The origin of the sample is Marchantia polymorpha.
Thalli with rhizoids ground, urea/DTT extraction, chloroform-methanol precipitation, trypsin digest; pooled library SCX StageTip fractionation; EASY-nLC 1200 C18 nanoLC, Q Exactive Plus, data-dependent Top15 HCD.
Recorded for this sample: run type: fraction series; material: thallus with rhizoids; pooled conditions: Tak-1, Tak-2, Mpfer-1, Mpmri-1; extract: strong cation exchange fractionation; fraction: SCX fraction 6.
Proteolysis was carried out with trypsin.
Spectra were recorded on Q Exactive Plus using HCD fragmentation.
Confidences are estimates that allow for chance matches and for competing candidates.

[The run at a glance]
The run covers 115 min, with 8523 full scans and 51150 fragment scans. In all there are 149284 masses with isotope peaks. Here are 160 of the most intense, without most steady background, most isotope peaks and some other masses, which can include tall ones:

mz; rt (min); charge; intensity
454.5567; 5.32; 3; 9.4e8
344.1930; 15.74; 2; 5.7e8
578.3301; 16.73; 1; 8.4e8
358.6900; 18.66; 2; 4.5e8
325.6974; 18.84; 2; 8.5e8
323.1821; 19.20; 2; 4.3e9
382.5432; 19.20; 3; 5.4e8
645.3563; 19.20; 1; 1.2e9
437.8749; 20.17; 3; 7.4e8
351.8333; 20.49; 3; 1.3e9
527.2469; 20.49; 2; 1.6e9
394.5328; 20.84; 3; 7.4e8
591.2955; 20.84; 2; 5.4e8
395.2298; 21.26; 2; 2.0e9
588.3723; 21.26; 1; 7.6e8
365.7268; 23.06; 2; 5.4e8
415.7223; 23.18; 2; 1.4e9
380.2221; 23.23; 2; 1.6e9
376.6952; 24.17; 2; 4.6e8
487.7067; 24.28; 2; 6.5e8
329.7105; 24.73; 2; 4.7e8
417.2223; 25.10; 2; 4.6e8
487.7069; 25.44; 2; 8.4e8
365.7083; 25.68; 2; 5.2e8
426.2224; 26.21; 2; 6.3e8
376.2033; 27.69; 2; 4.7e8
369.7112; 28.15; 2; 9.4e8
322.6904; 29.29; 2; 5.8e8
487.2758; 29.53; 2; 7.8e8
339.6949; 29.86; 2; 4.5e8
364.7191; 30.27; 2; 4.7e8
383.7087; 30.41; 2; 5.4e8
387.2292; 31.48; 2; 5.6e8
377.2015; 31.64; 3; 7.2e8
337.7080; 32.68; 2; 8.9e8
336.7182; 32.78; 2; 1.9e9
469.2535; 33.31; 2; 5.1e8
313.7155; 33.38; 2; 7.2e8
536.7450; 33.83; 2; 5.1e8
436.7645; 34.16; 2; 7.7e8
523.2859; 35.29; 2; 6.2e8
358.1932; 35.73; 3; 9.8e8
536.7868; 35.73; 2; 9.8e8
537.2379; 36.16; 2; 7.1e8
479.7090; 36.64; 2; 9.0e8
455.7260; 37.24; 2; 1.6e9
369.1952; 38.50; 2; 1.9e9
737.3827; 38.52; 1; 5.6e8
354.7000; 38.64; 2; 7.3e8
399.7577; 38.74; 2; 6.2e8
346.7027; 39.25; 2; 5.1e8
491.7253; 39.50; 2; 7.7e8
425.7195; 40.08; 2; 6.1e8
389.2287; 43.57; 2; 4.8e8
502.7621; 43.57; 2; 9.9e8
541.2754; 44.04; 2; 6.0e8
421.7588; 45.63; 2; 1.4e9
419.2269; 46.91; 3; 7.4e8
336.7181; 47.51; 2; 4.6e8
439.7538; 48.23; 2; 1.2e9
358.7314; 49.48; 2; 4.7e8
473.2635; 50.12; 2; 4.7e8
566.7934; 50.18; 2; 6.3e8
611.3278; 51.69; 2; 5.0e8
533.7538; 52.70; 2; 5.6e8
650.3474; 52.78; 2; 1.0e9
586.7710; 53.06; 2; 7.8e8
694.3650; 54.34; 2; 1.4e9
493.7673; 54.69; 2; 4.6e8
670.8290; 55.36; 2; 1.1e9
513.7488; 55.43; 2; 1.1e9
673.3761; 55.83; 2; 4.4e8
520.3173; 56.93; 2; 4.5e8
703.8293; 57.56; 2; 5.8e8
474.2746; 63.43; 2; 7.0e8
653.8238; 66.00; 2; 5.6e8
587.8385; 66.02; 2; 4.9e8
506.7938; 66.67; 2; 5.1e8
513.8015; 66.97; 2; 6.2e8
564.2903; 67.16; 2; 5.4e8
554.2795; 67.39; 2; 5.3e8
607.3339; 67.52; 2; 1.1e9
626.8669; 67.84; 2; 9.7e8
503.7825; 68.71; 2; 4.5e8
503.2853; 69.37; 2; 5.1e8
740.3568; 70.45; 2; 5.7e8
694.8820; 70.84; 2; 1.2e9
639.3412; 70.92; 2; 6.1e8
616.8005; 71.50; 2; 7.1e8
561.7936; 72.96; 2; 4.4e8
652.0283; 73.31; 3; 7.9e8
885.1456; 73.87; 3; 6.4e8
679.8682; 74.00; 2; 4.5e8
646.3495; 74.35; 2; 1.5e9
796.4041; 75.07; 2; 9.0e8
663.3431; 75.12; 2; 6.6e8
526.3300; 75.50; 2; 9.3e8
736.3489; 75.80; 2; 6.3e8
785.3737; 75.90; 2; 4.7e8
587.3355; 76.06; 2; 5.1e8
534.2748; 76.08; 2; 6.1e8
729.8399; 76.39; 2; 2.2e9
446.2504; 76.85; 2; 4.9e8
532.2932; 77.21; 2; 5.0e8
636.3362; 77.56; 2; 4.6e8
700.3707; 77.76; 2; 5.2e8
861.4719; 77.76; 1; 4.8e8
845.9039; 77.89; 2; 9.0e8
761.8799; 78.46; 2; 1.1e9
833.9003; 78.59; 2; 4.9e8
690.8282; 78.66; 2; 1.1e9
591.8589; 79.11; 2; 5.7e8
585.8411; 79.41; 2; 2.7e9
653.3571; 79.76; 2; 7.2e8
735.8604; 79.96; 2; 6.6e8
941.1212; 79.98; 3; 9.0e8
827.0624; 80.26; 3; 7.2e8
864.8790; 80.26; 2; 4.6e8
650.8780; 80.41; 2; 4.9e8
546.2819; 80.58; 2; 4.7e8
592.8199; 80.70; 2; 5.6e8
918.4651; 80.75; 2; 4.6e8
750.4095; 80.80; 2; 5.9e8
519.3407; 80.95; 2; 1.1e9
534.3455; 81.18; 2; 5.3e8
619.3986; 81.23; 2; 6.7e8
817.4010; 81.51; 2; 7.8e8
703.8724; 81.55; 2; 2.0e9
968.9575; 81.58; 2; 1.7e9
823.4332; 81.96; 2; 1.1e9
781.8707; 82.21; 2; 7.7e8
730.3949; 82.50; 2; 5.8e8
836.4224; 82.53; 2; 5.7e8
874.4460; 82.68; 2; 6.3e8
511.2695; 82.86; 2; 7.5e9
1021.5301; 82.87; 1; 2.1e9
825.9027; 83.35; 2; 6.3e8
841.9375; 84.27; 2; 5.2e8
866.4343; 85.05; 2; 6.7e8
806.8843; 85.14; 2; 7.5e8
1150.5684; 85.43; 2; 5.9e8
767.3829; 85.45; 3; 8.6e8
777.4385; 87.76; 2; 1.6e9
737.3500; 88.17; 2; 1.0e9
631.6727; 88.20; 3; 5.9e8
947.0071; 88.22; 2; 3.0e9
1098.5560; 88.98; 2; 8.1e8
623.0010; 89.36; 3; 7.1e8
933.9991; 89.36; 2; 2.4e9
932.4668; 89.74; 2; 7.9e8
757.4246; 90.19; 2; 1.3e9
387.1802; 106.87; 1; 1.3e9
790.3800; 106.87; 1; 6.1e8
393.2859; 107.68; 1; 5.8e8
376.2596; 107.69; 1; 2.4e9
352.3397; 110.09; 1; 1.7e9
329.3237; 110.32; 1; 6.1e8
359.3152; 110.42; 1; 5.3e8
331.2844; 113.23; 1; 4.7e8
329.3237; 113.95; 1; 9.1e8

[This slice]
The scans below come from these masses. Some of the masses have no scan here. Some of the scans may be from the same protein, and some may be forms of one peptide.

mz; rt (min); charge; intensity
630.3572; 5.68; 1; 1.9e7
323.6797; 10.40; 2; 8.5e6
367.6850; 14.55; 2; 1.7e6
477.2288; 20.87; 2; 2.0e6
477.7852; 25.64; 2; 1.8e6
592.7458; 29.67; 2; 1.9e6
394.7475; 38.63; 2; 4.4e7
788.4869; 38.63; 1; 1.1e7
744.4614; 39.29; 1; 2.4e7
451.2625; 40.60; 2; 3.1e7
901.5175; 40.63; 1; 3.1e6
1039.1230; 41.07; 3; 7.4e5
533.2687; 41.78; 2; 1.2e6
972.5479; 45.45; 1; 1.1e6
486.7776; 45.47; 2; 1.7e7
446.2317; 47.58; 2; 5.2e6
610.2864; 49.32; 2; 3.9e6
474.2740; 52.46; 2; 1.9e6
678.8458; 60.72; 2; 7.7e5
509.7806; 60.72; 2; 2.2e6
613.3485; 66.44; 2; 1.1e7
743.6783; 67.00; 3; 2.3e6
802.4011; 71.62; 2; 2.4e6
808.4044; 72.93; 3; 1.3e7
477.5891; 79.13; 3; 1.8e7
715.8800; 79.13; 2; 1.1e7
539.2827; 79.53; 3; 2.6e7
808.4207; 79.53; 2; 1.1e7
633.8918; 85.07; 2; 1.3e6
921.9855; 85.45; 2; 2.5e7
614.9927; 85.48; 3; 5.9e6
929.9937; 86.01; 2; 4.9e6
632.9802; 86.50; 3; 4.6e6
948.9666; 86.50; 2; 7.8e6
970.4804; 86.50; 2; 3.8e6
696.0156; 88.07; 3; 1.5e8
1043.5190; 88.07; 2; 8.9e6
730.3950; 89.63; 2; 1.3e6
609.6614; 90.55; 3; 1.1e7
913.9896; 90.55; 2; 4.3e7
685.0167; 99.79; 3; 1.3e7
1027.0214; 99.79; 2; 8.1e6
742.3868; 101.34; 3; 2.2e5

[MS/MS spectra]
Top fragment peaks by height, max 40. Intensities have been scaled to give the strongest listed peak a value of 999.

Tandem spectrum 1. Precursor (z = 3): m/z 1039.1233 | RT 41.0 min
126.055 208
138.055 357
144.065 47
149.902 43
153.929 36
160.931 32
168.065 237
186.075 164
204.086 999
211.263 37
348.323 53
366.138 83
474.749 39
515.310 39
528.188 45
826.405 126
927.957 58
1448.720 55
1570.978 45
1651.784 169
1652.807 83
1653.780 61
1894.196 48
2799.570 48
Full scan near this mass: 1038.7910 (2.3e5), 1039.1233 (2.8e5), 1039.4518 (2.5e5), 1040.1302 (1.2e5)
Ions assigned: nothing assigned
Hits: unassigned

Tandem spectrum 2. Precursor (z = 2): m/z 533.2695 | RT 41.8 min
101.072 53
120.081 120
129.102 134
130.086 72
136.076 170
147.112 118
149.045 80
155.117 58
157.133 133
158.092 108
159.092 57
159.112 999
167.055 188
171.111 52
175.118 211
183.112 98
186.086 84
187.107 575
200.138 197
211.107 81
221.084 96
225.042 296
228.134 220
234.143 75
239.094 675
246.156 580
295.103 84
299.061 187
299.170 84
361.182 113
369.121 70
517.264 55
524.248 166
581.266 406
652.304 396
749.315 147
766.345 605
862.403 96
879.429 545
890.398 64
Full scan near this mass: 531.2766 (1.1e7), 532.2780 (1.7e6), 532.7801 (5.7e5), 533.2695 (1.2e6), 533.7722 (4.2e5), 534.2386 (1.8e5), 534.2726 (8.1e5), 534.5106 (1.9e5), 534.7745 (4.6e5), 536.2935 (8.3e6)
Ions assigned:
a2: 159.112
y7: 766.345
y2: 246.156
b2: 187.107
y8: 879.429
y5: 581.266
y6: 652.304
internal-LN: 228.134
y1: 175.118
internal-LN-28: 200.138
imm(Y): 136.076
y4: 524.248
y7-17: 749.315
y3: 361.182
y1-17: 158.092
y8-17: 862.403
internal-NA: 186.086
internal-LNA: 299.170
Hits:
1) SVLNAGYDAR - 99%

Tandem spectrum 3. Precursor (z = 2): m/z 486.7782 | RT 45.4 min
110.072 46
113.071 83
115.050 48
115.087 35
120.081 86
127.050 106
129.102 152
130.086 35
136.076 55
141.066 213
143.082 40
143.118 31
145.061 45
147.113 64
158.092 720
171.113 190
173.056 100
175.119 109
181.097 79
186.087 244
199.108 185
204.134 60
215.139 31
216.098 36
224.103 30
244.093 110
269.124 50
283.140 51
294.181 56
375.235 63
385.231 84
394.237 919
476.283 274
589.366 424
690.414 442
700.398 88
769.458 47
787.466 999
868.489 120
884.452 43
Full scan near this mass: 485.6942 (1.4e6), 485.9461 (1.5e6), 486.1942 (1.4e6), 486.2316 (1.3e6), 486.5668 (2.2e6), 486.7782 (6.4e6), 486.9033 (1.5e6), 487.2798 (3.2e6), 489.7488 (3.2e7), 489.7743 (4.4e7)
Ions assigned:
y7: 787.466
y7(2+): 394.237
a2: 158.092
y6: 690.414
y5: 589.366
y4: 476.283
b2: 186.087
internal-PT-28: 171.113
internal-PT: 199.108
y1: 175.119
y7-18(2+): 385.231
internal-PT-18: 181.097
y3: 375.235
b3: 283.140
y7-18: 769.458
internal-TL: 215.139
Hits:
1) NAPTLTSIR - 99%

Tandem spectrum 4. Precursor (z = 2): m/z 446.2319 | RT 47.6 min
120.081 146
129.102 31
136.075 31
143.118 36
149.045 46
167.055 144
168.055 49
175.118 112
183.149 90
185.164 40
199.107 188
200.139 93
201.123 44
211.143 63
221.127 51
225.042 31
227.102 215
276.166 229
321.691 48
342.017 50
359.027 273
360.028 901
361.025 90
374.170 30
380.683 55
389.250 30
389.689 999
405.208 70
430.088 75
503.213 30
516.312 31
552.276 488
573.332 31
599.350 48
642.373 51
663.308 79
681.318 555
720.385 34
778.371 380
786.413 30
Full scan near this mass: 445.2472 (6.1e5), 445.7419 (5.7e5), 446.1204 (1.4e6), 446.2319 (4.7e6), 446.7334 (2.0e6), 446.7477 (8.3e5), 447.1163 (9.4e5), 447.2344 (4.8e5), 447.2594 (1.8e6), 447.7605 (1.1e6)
Ions assigned:
y6(2+): 389.689
y5: 681.318
y4: 552.276
y6: 778.371
y2: 276.166
internal-PE: 227.102
internal-PE-28: 199.107
imm(F): 120.081
y1: 175.118
a2: 183.149
y5-18: 663.308
y3: 405.208
b2: 211.143
y6-18(2+): 380.683
internal-PEFE: 503.213
internal-PEF: 374.170
Hits:
1) LPEFETR - 99%

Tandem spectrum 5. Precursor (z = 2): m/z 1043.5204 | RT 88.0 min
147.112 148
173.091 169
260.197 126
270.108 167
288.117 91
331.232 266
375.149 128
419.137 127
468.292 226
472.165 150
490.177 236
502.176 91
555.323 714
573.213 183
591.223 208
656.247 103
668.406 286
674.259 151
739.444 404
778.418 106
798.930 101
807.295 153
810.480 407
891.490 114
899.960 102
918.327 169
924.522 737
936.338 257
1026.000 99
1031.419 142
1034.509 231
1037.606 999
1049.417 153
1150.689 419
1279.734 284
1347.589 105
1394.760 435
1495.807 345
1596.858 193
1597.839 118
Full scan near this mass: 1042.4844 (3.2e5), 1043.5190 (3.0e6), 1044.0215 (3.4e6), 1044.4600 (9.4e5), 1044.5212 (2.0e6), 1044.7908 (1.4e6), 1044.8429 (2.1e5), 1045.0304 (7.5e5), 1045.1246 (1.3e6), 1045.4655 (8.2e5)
Ions assigned:
y10: 1037.606
y9: 924.522
y5: 555.323
y13: 1394.760
y11: 1150.689
y8: 810.480
y7: 739.444
y14: 1495.807
y6: 668.406
y12: 1279.734
y3: 331.232
b9: 936.338
b5: 490.177
precursor-18(2+): 1034.509
y4: 468.292
b6: 591.223
y15: 1596.858
b6-18: 573.213
b2: 173.091
b9-18: 918.327
b3-18: 270.108
b8: 807.295
b10: 1049.417
b7-18: 674.259
b5-18: 472.165
y1: 147.112
b10-18: 1031.419
b4: 375.149
internal-TDSD: 419.137
y2: 260.197
b13: 1347.589
y17(2+): 899.960
y15(2+): 798.930
b3: 288.117
Hits:
1) ATDSDTTDEILNAAISHALK - 99%

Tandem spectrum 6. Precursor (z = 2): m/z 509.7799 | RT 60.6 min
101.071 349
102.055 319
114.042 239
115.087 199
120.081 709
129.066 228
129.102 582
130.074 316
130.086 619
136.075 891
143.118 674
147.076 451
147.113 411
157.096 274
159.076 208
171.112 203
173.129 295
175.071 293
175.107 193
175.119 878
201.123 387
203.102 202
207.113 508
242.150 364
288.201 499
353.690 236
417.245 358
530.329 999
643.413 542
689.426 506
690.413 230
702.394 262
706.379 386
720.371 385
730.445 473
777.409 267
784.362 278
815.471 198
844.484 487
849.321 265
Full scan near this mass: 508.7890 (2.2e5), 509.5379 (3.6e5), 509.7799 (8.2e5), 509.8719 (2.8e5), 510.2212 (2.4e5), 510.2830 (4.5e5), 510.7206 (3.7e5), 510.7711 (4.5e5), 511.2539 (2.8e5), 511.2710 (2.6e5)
Ions assigned:
y4: 530.329
y1: 175.119
y5: 643.413
y2: 288.201
y7: 844.484
y6: 730.445
a2: 147.076
y3: 417.245
imm(E): 102.055
b2: 175.071
Hits:
1) SSNSLLELR - 99%

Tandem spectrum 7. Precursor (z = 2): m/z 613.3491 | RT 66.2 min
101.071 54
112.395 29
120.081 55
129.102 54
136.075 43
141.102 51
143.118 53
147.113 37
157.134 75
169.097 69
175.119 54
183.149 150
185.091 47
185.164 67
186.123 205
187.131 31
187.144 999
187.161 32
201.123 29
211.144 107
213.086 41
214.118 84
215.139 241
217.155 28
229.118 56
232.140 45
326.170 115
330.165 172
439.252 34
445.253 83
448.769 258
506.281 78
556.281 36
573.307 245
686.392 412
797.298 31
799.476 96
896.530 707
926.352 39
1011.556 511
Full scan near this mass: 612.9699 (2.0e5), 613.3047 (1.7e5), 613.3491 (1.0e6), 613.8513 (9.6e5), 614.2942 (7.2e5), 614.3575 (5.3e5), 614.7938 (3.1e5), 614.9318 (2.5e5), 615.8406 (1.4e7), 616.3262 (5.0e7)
Ions assigned:
a2: 187.144
y8: 896.530
y9: 1011.556
y6: 686.392
y8(2+): 448.769
y5: 573.307
b2: 215.139
internal-NV-28: 186.123
b3: 330.165
internal-PI-28: 183.149
internal-IDP: 326.170
internal-PI: 211.144
y7: 799.476
internal-NV: 214.118
y4: 445.253
y9(2+): 506.281
internal-ID: 229.118
y1: 175.119
imm(Q): 101.071
internal-DP-28: 185.091
y2: 232.140
internal-DP: 213.086
y5-17: 556.281
internal-IDPI: 439.252
internal-ID-28: 201.123
Hits:
1) TIDPIIQNVGR - 99%

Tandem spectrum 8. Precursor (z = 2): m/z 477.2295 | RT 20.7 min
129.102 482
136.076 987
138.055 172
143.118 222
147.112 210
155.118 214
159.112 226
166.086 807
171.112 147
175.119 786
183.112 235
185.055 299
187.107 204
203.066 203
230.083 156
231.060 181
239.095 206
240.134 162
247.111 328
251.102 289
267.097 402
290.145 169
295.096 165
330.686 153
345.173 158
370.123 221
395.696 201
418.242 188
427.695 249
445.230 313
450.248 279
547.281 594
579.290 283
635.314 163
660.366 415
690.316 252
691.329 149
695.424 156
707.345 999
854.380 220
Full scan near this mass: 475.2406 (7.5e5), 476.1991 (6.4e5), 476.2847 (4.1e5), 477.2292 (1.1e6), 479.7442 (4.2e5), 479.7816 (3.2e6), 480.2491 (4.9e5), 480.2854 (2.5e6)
Ions assigned:
y5: 707.345
y1: 175.119
b2: 247.111
precursor-64(2+): 445.230
y4: 579.290
y3: 450.248
y5-17: 690.316
y6(2+): 427.695
b2-64: 183.112
y6: 854.380
y6-64(2+): 395.696
y4(2+): 290.145
y5-18(2+): 345.173
Hits:
1) VM(+15.99)QEFQR - 99%

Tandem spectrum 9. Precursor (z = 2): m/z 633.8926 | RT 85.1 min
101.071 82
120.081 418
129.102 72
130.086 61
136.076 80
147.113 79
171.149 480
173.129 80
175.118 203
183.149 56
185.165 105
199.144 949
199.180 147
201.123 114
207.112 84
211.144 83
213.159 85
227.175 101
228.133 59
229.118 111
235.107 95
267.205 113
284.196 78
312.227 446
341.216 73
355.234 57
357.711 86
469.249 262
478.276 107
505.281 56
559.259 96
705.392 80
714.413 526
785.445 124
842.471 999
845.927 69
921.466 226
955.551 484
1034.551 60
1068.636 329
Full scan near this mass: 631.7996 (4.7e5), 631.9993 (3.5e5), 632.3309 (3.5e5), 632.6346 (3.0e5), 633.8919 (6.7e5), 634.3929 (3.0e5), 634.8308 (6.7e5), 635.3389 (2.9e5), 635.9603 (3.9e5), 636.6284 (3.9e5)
Ions assigned:
y8: 842.471
b2: 199.144
y6: 714.413
y9: 955.551
a2: 171.149
b3: 312.227
y10: 1068.636
y1: 175.118
internal-LL-28: 199.180
y7: 785.445
internal-LD-28: 201.123
internal-LD: 229.118
y9(2+): 478.276
internal-VL-28: 185.165
internal-LL: 227.175
y6(2+): 357.711
internal-VL: 213.159
internal-PL: 211.144
internal-LLG: 284.196
internal-LLGA: 355.234
internal-PL-28: 183.149
Hits:
1) VVLLGAPLTLDR - 99%

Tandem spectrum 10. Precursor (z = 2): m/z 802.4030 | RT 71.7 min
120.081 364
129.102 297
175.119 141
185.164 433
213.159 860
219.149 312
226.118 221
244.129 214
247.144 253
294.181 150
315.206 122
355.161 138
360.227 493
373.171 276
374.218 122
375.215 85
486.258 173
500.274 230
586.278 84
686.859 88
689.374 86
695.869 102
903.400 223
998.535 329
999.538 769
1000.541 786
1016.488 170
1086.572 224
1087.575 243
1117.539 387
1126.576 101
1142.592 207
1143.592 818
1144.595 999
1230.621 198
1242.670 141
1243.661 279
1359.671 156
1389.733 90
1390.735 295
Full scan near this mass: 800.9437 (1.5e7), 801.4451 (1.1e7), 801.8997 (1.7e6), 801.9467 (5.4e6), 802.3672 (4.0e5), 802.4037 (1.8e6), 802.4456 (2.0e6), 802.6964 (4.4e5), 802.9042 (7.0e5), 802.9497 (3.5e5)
Ions assigned:
y9: 1117.539
imm(F): 120.081
y1-18: 129.102
b3: 373.171
y7: 903.400
b2-18: 226.118
b2: 244.129
y10: 1230.621
b4: 486.258
y8: 1016.488
y11: 1359.671
y2: 294.181
b3-18: 355.161
y4: 586.278
Hits:
1) DKEITLTTDYEFK picked at isotope +1 - 99%

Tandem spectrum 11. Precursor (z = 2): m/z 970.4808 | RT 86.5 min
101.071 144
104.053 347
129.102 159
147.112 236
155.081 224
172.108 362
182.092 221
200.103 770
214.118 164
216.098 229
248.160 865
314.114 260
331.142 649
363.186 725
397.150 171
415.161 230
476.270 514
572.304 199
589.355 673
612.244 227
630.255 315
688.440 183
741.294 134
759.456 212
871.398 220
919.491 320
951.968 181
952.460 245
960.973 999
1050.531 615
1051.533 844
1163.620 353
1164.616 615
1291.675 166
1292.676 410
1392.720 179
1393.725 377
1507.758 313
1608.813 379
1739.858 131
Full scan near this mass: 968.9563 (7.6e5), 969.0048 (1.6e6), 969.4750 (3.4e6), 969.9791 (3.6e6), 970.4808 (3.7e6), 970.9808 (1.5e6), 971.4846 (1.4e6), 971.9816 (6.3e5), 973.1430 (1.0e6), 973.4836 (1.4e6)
Ions assigned:
y2: 248.160
y9 iso1: 1051.533
b2: 200.103
y3: 363.186
y5: 589.355
b3: 331.142
y10 iso1: 1164.616
y9: 1050.531
y4: 476.270
y11 iso1: 1292.676
y12 iso1: 1393.725
a2: 172.108
y10: 1163.620
imm(M): 104.053
y8: 919.491
b6-17: 630.255
b3-17: 314.114
y1: 147.112
b4-17: 415.161
internal-TN: 216.098
b2-18: 182.092
b8-17: 871.398
y7: 759.456
y12: 1392.720
y11: 1291.675
y1-18: 129.102
a1: 101.071
Hits:
1) QAMTNTQIMC(+57.02)AVLLDTK picked at isotope +2 - 80%
2) QAMTN(+0.98)TQIMC(+57.02)AVLLDTK picked at isotope +1 - 20%

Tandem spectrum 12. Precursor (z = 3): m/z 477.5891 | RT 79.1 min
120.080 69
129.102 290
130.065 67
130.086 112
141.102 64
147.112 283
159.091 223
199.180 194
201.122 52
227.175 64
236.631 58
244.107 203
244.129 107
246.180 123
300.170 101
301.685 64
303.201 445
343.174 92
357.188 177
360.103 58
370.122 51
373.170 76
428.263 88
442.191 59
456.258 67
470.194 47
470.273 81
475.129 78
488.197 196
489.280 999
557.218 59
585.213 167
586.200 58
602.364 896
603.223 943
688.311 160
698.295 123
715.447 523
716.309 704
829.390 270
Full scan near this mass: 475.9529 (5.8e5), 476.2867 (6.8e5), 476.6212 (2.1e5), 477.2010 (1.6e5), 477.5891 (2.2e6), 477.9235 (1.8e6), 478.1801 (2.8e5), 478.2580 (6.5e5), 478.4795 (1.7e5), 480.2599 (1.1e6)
Ions assigned:
y4: 489.280
b5: 603.223
y5: 602.364
b6: 716.309
y6: 715.447
y3: 303.201
y1-18: 129.102
y1: 147.112
b7: 829.390
imm(W): 159.091
internal-WG: 244.107
b4: 488.197
internal-IL-28: 199.180
internal-IWG: 357.188
b5-18: 585.213
a6: 688.311
b6-18: 698.295
y2: 246.180
y1-17: 130.086
b2: 244.129
internal-IW: 300.170
internal-WGV: 343.174
internal-LIWG: 470.273
internal-DEDD: 475.129
b3: 373.170
internal-IWGV: 456.258
internal-IL: 227.175
y5(2+): 301.685
b5-17: 586.200
internal-DED: 360.103
y4-17(2+): 236.631
Hits:
1) KDEDDILIWGVK - 99%

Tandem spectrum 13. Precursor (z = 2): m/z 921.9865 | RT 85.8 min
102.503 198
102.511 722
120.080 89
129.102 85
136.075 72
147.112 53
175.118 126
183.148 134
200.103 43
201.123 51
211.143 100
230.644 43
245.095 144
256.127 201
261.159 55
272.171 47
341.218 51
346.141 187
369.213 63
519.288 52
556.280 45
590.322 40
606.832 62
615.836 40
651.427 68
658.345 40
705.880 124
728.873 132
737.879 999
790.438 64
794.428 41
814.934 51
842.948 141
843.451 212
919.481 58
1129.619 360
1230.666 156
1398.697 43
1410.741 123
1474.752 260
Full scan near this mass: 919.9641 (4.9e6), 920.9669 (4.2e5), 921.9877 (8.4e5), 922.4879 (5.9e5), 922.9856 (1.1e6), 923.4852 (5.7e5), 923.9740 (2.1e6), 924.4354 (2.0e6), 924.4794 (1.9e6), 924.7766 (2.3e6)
Ions assigned:
y14(2+): 737.879
y11: 1129.619
y14: 1474.752
y16(2+) iso1: 843.451
b3: 256.127
internal-PM(+15.99)T: 346.141
y12: 1230.666
internal-PM(+15.99): 245.095
y16(2+): 842.948
internal-PL-28: 183.148
y14-18(2+): 728.873
y1: 175.118
y14-64(2+): 705.880
internal-PL: 211.143
y8: 790.438
b4: 369.213
y12-18(2+): 606.832
y9: 919.481
y5: 519.288
a4: 341.218
internal-SL: 201.123
internal-PLPM(+15.99)T: 556.280
y15(2+): 794.428
y6: 590.322
y12(2+): 615.836
Hits:
1) SAPLPM(+15.99)TPLESLASSAVR - 99%

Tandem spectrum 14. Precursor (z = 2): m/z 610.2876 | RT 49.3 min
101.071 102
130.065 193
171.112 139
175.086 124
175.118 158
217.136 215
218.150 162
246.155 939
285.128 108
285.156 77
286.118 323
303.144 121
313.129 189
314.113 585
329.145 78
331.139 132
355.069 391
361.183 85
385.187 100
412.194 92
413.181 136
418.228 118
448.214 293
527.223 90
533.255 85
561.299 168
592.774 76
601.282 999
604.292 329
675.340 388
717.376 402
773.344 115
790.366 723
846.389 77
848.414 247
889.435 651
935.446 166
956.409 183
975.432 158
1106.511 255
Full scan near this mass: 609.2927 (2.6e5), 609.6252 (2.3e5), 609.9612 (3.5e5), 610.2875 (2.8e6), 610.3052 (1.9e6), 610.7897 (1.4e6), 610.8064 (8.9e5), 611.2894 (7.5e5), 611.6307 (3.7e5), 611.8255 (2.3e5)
Ions assigned:
precursor-18(2+): 601.282
a2: 217.136
y1: 175.118
y8: 975.432
imm(Q): 101.071
y3: 361.183
y7: 846.389
Hits:
1) MLEDLQEEGR - 90%
Another precursor seems to contribute: IGNSMIADAEAK, 2+, precursor 610.30. Ions: b2 171.112, y2 218.150, b3 285.156, y4 418.228, y5 533.255, y6 604.292, y7 717.376, y8 848.414, y9 935.446, y11 1106.511

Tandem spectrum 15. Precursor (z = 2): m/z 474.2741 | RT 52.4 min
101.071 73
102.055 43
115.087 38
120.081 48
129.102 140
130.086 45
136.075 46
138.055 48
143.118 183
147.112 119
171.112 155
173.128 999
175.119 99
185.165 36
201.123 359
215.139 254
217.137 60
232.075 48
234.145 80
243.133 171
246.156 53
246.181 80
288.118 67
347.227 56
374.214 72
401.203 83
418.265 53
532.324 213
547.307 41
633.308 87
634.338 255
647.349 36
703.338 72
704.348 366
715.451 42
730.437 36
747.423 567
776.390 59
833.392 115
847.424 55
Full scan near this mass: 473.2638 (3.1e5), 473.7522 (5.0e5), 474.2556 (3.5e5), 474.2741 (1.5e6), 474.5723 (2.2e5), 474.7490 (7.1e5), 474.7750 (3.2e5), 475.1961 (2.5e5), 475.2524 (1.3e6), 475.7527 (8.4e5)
Ions assigned:
a2: 173.128
y7: 747.423
b2: 201.123
y6: 634.338
internal-IE-28: 215.139
internal-IE: 243.133
y1-18: 129.102
y1: 147.112
internal-EALS: 401.203
y2: 234.145
y7(2+): 374.214
y1-17: 130.086
imm(E): 102.055
Hits:
1) TVIEALSSK - 70%
2) something unlisted - 30%
Another precursor seems to contribute: VAEDPIFR, 2+, precursor 473.75. Ions: b2 171.112, y1 175.119, y4 532.324, y5 647.349, y6 776.390, y7 847.424

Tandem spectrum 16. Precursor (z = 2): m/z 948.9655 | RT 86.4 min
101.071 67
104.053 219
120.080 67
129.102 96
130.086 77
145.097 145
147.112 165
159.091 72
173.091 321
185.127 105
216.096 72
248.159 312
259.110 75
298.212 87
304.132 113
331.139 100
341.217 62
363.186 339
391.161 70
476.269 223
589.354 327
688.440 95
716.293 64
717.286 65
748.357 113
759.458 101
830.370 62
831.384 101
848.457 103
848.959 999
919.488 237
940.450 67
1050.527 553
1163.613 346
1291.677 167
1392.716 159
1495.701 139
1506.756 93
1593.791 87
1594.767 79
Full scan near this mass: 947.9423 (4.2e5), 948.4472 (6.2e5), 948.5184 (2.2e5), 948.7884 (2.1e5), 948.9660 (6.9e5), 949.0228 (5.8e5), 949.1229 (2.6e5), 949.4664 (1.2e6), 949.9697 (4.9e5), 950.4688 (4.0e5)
Ions assigned:
y9: 1050.527
y10: 1163.613
y3: 363.186
y5: 589.354
b2: 173.091
y2: 248.159
y8: 919.488
y4: 476.269
imm(M): 104.053
y11: 1291.677
y1: 147.112
y12: 1392.716
a2: 145.097
b3: 304.132
y7: 759.458
y1-18: 129.102
y13: 1506.756
y14: 1593.791
y1-17: 130.086
internal-NT: 216.096
b4: 391.161
imm(Q): 101.071
precursor-17(2+): 940.450
b7-17: 717.286
b8-17: 830.370
Hits:
1) TAMSNTQIMC(+57.02)AVLLDTK - 99%

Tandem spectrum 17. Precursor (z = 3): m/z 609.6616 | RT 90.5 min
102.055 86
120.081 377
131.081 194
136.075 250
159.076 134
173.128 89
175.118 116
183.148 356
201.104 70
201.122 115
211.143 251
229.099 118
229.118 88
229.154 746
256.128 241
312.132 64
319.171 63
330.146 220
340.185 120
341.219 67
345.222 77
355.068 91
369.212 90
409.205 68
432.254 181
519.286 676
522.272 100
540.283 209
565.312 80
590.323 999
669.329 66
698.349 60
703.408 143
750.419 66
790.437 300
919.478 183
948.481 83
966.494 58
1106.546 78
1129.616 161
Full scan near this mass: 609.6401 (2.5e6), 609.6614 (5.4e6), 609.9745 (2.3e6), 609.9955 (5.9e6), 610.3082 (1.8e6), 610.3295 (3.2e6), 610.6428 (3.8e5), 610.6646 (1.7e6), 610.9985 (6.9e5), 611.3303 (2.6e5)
Compared with scan 13, the neutral mass is about 16.00 Da lighter. Shared peaks include scan 13's b3, b4, y1, y5, y6, y8, y9 and y11.
Ions assigned:
y6: 590.323
y5: 519.286
internal-PL-28: 183.148
y8: 790.437
internal-PL: 211.143
b3: 256.128
internal-PMT: 330.146
internal-PLPMT: 540.283
a2: 131.081
y9: 919.478
y4: 432.254
y11: 1129.616
y7: 703.408
b2: 159.076
internal-PLE: 340.185
internal-PM: 229.099
y1: 175.118
internal-SL: 201.122
b4: 369.212
internal-SL-28: 173.128
imm(E): 102.055
y11(2+): 565.312
b11-18: 1106.546
y3: 345.222
internal-PM-28: 201.104
a4: 341.219
internal-PMTPLE: 669.329
b7: 698.349
Hits:
1) SAPLPMTPLESLASSAVR - 99%

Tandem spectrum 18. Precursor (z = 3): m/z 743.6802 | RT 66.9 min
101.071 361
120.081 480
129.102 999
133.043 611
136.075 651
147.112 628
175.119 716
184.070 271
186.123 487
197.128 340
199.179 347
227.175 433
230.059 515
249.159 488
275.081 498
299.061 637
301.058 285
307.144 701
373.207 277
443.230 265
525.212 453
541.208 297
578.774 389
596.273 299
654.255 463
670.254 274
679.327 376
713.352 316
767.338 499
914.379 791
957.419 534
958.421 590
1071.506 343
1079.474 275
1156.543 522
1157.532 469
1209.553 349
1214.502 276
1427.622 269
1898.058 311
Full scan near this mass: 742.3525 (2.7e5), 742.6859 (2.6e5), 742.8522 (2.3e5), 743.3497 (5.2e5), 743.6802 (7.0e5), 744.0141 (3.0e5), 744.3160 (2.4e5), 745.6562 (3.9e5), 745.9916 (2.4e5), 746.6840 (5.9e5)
Ions assigned:
y1-18: 129.102
y7: 914.379
y2: 307.144
y1: 147.112
a1: 133.043
y6: 767.338
b2: 275.081
y5: 654.255
y4: 525.212
imm(Q): 101.071
internal-VTAT: 373.207
y10: 1214.502
Hits:
1) C(+57.02)NSAGKPVVTATQM(+15.99)LESMC(+57.02)K picked at isotope +1 - 90%

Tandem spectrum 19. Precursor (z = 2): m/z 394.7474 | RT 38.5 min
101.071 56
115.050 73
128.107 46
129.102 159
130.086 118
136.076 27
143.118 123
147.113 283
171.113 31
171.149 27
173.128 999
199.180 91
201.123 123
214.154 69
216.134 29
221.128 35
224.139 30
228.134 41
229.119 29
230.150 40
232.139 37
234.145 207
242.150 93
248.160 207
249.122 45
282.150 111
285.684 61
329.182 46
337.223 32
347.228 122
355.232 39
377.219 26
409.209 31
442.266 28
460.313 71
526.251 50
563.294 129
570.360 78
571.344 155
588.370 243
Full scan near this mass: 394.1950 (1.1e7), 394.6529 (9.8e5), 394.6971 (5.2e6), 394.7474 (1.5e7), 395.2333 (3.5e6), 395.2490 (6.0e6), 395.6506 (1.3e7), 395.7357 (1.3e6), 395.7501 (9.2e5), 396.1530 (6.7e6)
Ions assigned:
a2: 173.128
y1: 147.113
y5: 588.370
y2: 234.145
y1-18: 129.102
y5-17: 571.344
b2: 201.123
y3: 347.228
y1-17: 130.086
internal-IQ: 242.150
y5-18: 570.360
y4: 460.313
internal-IQ-28: 214.154
y5-18(2+): 285.684
imm(Q): 101.071
b3: 329.182
internal-IQI: 355.232
y2-18: 216.134
b4: 442.266
Hits:
1) SIQIISK - 95%

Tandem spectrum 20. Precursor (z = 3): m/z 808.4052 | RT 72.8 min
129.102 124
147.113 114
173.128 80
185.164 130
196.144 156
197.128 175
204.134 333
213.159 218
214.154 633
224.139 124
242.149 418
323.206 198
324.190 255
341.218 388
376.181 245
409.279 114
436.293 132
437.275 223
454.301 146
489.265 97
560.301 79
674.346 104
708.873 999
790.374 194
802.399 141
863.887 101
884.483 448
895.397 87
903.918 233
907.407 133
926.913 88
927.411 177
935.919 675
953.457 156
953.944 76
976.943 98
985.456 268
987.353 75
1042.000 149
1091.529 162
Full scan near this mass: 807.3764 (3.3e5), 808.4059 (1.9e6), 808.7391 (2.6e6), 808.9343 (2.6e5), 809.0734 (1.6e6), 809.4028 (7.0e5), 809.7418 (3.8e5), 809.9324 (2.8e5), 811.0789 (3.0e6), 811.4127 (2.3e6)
Ions assigned: nothing assigned
Hits: no peptide assigned

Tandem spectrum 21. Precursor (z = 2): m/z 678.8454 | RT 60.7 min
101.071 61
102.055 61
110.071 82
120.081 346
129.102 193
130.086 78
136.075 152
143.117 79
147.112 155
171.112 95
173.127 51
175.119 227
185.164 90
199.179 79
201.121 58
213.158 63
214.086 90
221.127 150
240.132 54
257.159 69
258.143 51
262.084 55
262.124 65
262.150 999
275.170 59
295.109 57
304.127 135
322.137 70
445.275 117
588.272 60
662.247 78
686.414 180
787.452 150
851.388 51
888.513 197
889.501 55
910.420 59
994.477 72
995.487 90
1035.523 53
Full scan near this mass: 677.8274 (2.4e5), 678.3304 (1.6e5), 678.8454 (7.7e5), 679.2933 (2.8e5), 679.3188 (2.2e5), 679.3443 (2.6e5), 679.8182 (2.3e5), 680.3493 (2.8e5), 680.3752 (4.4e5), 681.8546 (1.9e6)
Ions assigned:
imm(F): 120.081
y9: 888.513
y1-18: 129.102
y7: 686.414
y1: 147.112
y8: 787.452
b3-18: 304.127
y4: 445.275
y1-17: 130.086
b3: 322.137
y2-18: 257.159
imm(Q): 101.071
y2: 275.170
y2-17: 258.143
Hits:
1) SSFM(+15.99)TTGLAGIQK - 99%

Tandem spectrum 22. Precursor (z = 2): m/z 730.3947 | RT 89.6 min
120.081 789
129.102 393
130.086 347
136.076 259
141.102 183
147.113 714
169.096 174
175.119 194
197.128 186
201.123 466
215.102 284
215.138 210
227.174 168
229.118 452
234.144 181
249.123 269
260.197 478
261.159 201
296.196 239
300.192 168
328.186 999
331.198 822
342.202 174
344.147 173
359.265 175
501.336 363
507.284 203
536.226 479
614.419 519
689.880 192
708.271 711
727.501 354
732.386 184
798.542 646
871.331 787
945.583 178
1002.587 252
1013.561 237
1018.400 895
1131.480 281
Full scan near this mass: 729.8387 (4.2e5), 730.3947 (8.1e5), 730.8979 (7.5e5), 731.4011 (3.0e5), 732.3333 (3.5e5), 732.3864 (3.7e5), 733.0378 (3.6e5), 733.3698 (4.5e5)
Ions assigned:
y1: 147.113
y8: 798.542
y6: 614.419
y2: 260.197
a2: 201.123
b2: 229.118
y1-18: 129.102
y5: 501.336
y7: 727.501
y1-17: 130.086
y10: 1002.587
y9: 945.583
y3: 359.265
b3: 344.147
Hits:
1) LDDNGM(+15.99)ALLAAVLK - 99%

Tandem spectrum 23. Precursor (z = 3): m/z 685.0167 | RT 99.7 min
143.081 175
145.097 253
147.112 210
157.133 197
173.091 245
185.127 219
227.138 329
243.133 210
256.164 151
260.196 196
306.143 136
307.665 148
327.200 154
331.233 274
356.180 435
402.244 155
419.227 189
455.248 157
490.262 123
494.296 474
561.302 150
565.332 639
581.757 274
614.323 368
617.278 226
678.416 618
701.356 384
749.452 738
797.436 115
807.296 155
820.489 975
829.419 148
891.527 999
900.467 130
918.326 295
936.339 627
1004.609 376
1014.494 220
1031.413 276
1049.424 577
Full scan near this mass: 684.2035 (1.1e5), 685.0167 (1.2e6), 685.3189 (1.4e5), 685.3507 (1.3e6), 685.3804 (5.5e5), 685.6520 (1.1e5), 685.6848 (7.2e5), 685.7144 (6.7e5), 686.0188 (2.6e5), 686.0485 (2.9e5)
Ions assigned:
y9: 891.527
y8: 820.489
y7: 749.452
y5: 565.332
b9: 936.339
y6: 678.416
b10: 1049.424
y4: 494.296
y10: 1004.609
b9-18: 918.326
b10-18: 1031.413
y3: 331.233
a2: 145.097
b2: 173.091
internal-LA: 185.127
y1: 147.112
internal-EI: 243.133
internal-LA-28: 157.133
y2: 260.196
internal-AIAY: 419.227
internal-AA: 143.081
b8: 807.296
internal-LAAA: 327.200
internal-LAA: 256.164
internal-AYA: 306.143
Hits:
1) ATDSDTTDEILAAAIAYALK - 99%

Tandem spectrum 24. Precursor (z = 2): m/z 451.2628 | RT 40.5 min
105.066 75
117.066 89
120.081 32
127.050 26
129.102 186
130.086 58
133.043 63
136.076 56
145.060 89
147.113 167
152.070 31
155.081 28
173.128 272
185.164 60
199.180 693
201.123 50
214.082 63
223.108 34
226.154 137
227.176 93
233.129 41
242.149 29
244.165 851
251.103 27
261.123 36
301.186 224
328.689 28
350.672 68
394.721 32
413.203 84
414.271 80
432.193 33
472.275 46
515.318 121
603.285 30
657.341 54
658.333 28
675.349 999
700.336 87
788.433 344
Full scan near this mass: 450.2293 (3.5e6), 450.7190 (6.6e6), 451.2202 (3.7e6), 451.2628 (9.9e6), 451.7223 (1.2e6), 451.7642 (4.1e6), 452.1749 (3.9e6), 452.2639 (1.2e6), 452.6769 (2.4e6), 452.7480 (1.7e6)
Ions assigned:
y6: 675.349
y2: 244.165
a2: 199.180
y7: 788.433
y3: 301.186
y1-18: 129.102
y1: 147.113
y2-18: 226.154
y5: 515.318
b2: 227.176
y4: 414.271
imm(C(cam)): 133.043
y1-17: 130.086
y6-18: 657.341
internal-C(+57.02)TLG: 432.193
y7(2+): 394.721
internal-GP: 155.081
Hits:
1) IIC(+57.02)TLGPK - 99%

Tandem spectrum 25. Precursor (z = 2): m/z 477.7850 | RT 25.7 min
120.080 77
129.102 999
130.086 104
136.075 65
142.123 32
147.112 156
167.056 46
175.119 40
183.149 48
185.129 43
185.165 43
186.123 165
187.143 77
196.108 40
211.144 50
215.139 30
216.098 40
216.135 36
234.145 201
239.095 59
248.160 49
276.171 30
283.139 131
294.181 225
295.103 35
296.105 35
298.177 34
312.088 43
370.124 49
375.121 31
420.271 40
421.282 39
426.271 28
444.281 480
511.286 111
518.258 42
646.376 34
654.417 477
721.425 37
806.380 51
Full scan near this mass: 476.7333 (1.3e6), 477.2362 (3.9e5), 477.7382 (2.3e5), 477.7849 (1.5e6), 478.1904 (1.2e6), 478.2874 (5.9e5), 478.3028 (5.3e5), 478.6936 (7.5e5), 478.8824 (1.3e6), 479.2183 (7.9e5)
Ions assigned:
y1-18: 129.102
y4: 444.281
y6: 654.417
y2: 234.145
internal-GK: 186.123
y1: 147.112
b3-18: 283.139
b5: 511.286
y1-17: 130.086
internal-PI: 211.144
internal-PI-28: 183.149
y8(2+): 420.271
internal-PIPI: 421.282
b7: 721.425
y2-18: 216.135
internal-PIS: 298.177
y4-18: 426.271
Hits:
1) N(+0.98)GKPIPISK - 99%

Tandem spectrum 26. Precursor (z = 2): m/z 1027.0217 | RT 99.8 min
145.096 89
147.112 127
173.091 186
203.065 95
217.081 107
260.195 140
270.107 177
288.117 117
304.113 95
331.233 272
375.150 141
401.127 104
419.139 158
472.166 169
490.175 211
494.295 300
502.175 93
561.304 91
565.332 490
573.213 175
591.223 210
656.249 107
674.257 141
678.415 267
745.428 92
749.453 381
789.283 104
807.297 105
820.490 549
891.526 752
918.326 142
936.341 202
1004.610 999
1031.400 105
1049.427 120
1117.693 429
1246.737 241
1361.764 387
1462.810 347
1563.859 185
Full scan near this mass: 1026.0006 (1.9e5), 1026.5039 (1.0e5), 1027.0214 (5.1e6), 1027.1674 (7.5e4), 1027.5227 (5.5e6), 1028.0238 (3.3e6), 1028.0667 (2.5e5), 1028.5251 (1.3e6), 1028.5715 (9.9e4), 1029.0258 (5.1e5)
The same neutral mass as scan 23, in a different charge state and at about the same time. Recurring here: scan 23's y3, y4, y5, y6, y7, y8, y9 and y10.
Ions assigned:
y10: 1004.610
y9: 891.526
y8: 820.490
y5: 565.332
y11: 1117.693
y13: 1361.764
y7: 749.453
y14: 1462.810
y4: 494.295
y3: 331.233
y6: 678.415
y12: 1246.737
b5: 490.175
b6: 591.223
b9: 936.341
b2: 173.091
y15: 1563.859
b3-18: 270.107
b6-18: 573.213
b5-18: 472.166
internal-TDSD: 419.139
b9-18: 918.326
b7-18: 674.257
b4: 375.150
y2: 260.195
y1: 147.112
b10: 1049.427
b3: 288.117
internal-TD: 217.081
b8: 807.297
b8-18: 789.283
internal-DS: 203.065
internal-TDS: 304.113
a2: 145.096
Hits:
1) ATDSDTTDEILAAAIAYALK - 99%

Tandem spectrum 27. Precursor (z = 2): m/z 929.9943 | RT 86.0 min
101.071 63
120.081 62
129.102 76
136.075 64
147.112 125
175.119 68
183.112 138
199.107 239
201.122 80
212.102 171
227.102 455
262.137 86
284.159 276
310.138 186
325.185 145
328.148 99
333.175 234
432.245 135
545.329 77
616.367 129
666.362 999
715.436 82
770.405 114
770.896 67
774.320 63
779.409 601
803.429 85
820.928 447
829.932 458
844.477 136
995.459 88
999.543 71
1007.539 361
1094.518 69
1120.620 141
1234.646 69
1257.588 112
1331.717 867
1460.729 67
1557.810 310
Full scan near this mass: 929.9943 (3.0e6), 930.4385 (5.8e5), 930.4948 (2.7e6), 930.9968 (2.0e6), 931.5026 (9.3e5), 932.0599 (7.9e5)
Ions assigned:
y12(2+): 666.362
y12: 1331.717
y14(2+): 779.409
y15(2+): 829.932
internal-PE: 227.102
y15-18(2+): 820.928
y9: 1007.539
y14: 1557.810
b3-18: 284.159
internal-TP: 199.107
y3: 333.175
internal-TPE-18: 310.138
internal-PN: 212.102
internal-PNI: 325.185
y10: 1120.620
b2-18: 183.112
y8: 844.477
y4: 432.245
y6: 616.367
y1: 147.112
y14-18(2+): 770.405
internal-TPE: 328.148
y2: 262.137
y7: 715.436
b2: 201.122
y5: 545.329
y1-18: 129.102
y14-17(2+): 770.896
imm(Y): 136.075
Hits:
1) ISTPEPNIYEVALVADK - 99%

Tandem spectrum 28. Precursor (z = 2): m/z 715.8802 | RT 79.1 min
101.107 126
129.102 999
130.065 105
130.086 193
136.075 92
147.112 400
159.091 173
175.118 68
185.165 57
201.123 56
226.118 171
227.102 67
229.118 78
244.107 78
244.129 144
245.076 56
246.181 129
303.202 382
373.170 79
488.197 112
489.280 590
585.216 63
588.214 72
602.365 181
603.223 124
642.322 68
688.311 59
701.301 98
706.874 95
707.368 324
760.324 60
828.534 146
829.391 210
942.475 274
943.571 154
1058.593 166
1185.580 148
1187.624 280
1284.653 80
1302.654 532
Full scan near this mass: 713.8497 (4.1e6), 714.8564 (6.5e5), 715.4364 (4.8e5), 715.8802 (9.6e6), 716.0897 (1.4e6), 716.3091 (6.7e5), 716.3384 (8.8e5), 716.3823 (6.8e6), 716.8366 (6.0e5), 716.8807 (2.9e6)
The same neutral mass as scan 12, in a different charge state and at about the same time. Shared peaks include scan 12's b4, b5, b7, y1, y2, y3, y4 and y5.
Ions assigned:
y1-18: 129.102
y4: 489.280
y11: 1302.654
y1: 147.112
y3: 303.202
precursor-17(2+): 707.368
y10: 1187.624
b8: 942.475
b7: 829.391
y1-17: 130.086
y5: 602.365
imm(W): 159.091
b2-18: 226.118
y9: 1058.593
b10: 1185.580
y7: 828.534
b2: 244.129
y2: 246.181
a1: 101.107
b5: 603.223
b4: 488.197
precursor-18(2+): 706.874
b11: 1284.653
b3: 373.170
internal-DI: 229.118
internal-WG: 244.107
b2-17: 227.102
b5-18: 585.216
internal-DI-28: 201.123
internal-DE: 245.076
Hits:
1) KDEDDILIWGVK - 99%

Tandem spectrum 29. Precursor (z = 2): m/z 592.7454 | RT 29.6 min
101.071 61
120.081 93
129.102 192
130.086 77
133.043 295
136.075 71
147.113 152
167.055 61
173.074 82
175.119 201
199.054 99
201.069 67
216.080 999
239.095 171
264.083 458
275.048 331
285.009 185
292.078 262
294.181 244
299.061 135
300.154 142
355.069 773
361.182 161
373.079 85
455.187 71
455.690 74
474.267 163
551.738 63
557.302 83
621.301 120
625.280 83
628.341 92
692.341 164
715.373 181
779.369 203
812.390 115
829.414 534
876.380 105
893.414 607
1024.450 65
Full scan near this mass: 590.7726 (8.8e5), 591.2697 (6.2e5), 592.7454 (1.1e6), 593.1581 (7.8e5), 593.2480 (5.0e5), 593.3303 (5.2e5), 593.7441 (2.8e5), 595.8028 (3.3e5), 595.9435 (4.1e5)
Ions assigned:
y8: 893.414
y8-64: 829.414
a2: 264.083
a1: 133.043
b2: 292.078
y7: 779.369
y1: 175.119
y7-64: 715.373
y6: 692.341
y4: 474.267
y3: 361.182
internal-LGE: 300.154
y5: 621.301
y8-17: 876.380
y6-64: 628.341
y5-64: 557.302
y9: 1024.450
Hits:
1) C(+57.02)MNSAM(+15.99)LGER - 99%

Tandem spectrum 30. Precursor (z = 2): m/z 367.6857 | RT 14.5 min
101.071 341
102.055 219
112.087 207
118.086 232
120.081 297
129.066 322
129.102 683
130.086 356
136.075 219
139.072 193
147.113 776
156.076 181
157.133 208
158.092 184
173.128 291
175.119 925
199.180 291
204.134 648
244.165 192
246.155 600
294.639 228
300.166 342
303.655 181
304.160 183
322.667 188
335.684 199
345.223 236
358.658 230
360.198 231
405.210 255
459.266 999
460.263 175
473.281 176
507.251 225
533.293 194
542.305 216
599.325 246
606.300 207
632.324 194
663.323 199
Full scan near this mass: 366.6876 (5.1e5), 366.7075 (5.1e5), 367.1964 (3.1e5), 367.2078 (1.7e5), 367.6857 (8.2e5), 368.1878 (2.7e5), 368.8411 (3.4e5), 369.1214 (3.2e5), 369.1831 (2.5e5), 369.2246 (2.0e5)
Ions assigned:
y4: 459.266
y1: 175.119
y2: 246.155
a2: 101.071
b2: 129.066
y6-64: 599.325
y3: 345.223
y5-64: 542.305
imm(R-17): 112.087
y5: 606.300
precursor-64(2+): 335.684
y6: 663.323
y1-17: 158.092
y5(2+): 303.655
Hits:
1) AGM(+15.99)NVAR - 99%

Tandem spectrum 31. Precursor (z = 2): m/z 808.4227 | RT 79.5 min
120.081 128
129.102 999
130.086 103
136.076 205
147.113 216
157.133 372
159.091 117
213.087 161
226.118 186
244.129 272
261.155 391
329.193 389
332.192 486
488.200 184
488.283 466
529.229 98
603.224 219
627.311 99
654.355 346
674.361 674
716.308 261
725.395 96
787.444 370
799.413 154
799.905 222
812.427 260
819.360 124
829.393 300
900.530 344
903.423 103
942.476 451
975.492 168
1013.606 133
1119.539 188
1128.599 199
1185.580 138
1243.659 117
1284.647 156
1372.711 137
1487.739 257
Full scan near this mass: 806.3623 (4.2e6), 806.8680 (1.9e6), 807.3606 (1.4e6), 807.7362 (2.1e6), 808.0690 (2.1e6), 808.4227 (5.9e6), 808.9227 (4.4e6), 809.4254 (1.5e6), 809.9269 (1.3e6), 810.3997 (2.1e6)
Ions assigned:
y1-18: 129.102
y6: 674.361
y3: 332.192
y5: 488.283
b8: 942.476
y2: 261.155
y7: 787.444
y8: 900.530
b7: 829.393
b2: 244.129
b6: 716.308
y13: 1487.739
precursor-17(2+): 799.905
b5: 603.224
y1: 147.113
b2-18: 226.118
b4: 488.200
b11: 1284.647
precursor-18(2+): 799.413
b10: 1185.580
y12: 1372.711
y9: 1013.606
y11: 1243.659
imm(W): 159.091
y1-17: 130.086
Hits:
1) KDEDDILIWGVANK - 99%

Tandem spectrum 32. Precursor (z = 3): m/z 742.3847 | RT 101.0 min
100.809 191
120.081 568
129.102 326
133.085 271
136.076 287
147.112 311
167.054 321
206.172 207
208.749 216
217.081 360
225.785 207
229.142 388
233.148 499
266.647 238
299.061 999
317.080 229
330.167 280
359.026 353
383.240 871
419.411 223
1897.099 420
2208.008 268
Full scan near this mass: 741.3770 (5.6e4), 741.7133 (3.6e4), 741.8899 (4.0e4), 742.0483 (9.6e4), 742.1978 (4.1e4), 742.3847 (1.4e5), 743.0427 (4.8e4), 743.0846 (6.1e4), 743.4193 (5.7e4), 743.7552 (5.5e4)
Ions assigned: nothing assigned
Hits: unidentified

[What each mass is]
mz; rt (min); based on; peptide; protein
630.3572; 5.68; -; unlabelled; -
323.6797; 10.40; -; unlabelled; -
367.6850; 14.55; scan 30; AGM(+15.99)NVAR; Pyruvate kinase (A0A176W228)
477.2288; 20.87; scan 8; VM(+15.99)QEFQR; Uncharacterized protein (A0AAF6BFS2)
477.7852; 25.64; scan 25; N(+0.98)GKPIPISK; Pyruvate kinase (A0A176W228)
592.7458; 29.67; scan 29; C(+57.02)MNSAM(+15.99)LGER; a variant or close relative of Pyruvate kinase (A0A176W228)
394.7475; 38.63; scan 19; SIQIISK; Pyruvate kinase (A0A176W228)
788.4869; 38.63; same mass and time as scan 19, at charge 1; SIQIISK; Pyruvate kinase (A0A176W228)
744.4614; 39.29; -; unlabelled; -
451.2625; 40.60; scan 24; IIC(+57.02)TLGPK; Pyruvate kinase (A0A176W228)
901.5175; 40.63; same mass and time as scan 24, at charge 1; IIC(+57.02)TLGPK; Pyruvate kinase (A0A176W228)
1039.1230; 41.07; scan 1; unlabelled; -
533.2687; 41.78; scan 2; SVLNAGYDAR; DUF726 domain-containing protein (A0A176VNF0)
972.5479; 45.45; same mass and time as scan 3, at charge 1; NAPTLTSIR; Thylakoid membrane protein slr0575 (A0A176VJD3)
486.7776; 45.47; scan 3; NAPTLTSIR; Thylakoid membrane protein slr0575 (A0A176VJD3)
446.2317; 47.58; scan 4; LPEFETR; Thylakoid membrane protein slr0575 (A0A176VJD3)
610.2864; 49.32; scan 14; MLEDLQEEGR; DUF220 domain-containing protein (A0A176VJI2)
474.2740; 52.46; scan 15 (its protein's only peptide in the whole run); TVIEALSSK (uncertain); AB hydrolase-1 domain-containing protein (A0A176VI18), if the peptide is right (rests on one peptide)
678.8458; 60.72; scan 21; SSFM(+15.99)TTGLAGIQK; DUF726 domain-containing protein (A0A176VNF0)
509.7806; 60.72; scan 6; SSNSLLELR; Uncharacterized protein (A0A176VRW4)
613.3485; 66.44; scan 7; TIDPIIQNVGR; DUF220 domain-containing protein (A0A176VJI2)
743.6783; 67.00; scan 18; C(+57.02)NSAGKPVVTATQM(+15.99)LESMC(+57.02)K picked at isotope +1; Pyruvate kinase (A0A176W228)
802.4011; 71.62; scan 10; DKEITLTTDYEFK picked at isotope +1; a variant or close relative of Pyruvate kinase (A0A176W228)
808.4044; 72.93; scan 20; unlabelled; -
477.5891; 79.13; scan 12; KDEDDILIWGVK; Pyruvate kinase (A0A176W228)
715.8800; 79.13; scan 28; KDEDDILIWGVK; Pyruvate kinase (A0A176W228)
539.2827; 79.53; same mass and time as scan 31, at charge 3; KDEDDILIWGVANK; a variant or close relative of Pyruvate kinase (A0A176W228)
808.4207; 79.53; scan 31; KDEDDILIWGVANK; a variant or close relative of Pyruvate kinase (A0A176W228)
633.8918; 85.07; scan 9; VVLLGAPLTLDR; DUF726 domain-containing protein (A0A176VNF0)
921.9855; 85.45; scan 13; SAPLPM(+15.99)TPLESLASSAVR; Pyruvate kinase (A0A176W228)
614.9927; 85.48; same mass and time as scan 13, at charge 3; SAPLPM(+15.99)TPLESLASSAVR; Pyruvate kinase (A0A176W228)
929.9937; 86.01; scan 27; ISTPEPNIYEVALVADK; Thylakoid membrane protein slr0575 (A0A176VJD3)
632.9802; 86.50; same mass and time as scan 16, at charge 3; TAMSNTQIMC(+57.02)AVLLDTK; a variant or close relative of Pyruvate kinase (A0A176W228)
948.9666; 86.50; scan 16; TAMSNTQIMC(+57.02)AVLLDTK; a variant or close relative of Pyruvate kinase (A0A176W228)
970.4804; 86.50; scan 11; QAMTNTQIMC(+57.02)AVLLDTK picked at isotope +2 (uncertain); Pyruvate kinase (A0A176W228)
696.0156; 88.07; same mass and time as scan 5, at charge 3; ATDSDTTDEILNAAISHALK; a variant or close relative of Pyruvate kinase (A0A176W228)
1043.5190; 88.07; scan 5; ATDSDTTDEILNAAISHALK; a variant or close relative of Pyruvate kinase (A0A176W228)
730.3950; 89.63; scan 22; LDDNGM(+15.99)ALLAAVLK; Uncharacterized protein (A0A176VRW4)
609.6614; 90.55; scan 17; SAPLPMTPLESLASSAVR; Pyruvate kinase (A0A176W228)
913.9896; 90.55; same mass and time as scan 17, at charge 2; SAPLPMTPLESLASSAVR; Pyruvate kinase (A0A176W228)
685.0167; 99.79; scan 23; ATDSDTTDEILAAAIAYALK; Pyruvate kinase (A0A176W228)
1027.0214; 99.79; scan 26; ATDSDTTDEILAAAIAYALK; Pyruvate kinase (A0A176W228)
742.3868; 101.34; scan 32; unlabelled; -

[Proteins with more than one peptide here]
- Scans 2, 9 and 21: 3 peptides of DUF726 domain-containing protein (AXG93_2381s1060, A0A176VNF0). These scans cover residues 350-359, 673-684 and 715-727 of its 781 residues.
- Scans 3, 4 and 27: 3 peptides of Thylakoid membrane protein slr0575 (AXG93_154s1510, A0A176VJD3). These scans cover residues 194-202, 224-230 and 246-262 of its 276 residues.
- Scans 5, 10, 11, 12, 13, 16, 17, 18, 19, 23, 24, 25, 26, 28, 29, 30 and 31: 14 peptides of Pyruvate kinase (AXG93_626s1010, A0A176W228) or of its close relatives.
- Scans 6 and 22: 2 peptides of Uncharacterized protein (AXG93_777s1030, A0A176VRW4). These scans cover residues 175-188 and 313-321 of its 1139 residues.
- Scans 7 and 14: 2 peptides of DUF220 domain-containing protein (AXG93_3661s1430, A0A176VJI2). These scans cover residues 2-12 and 289-298 of its 358 residues.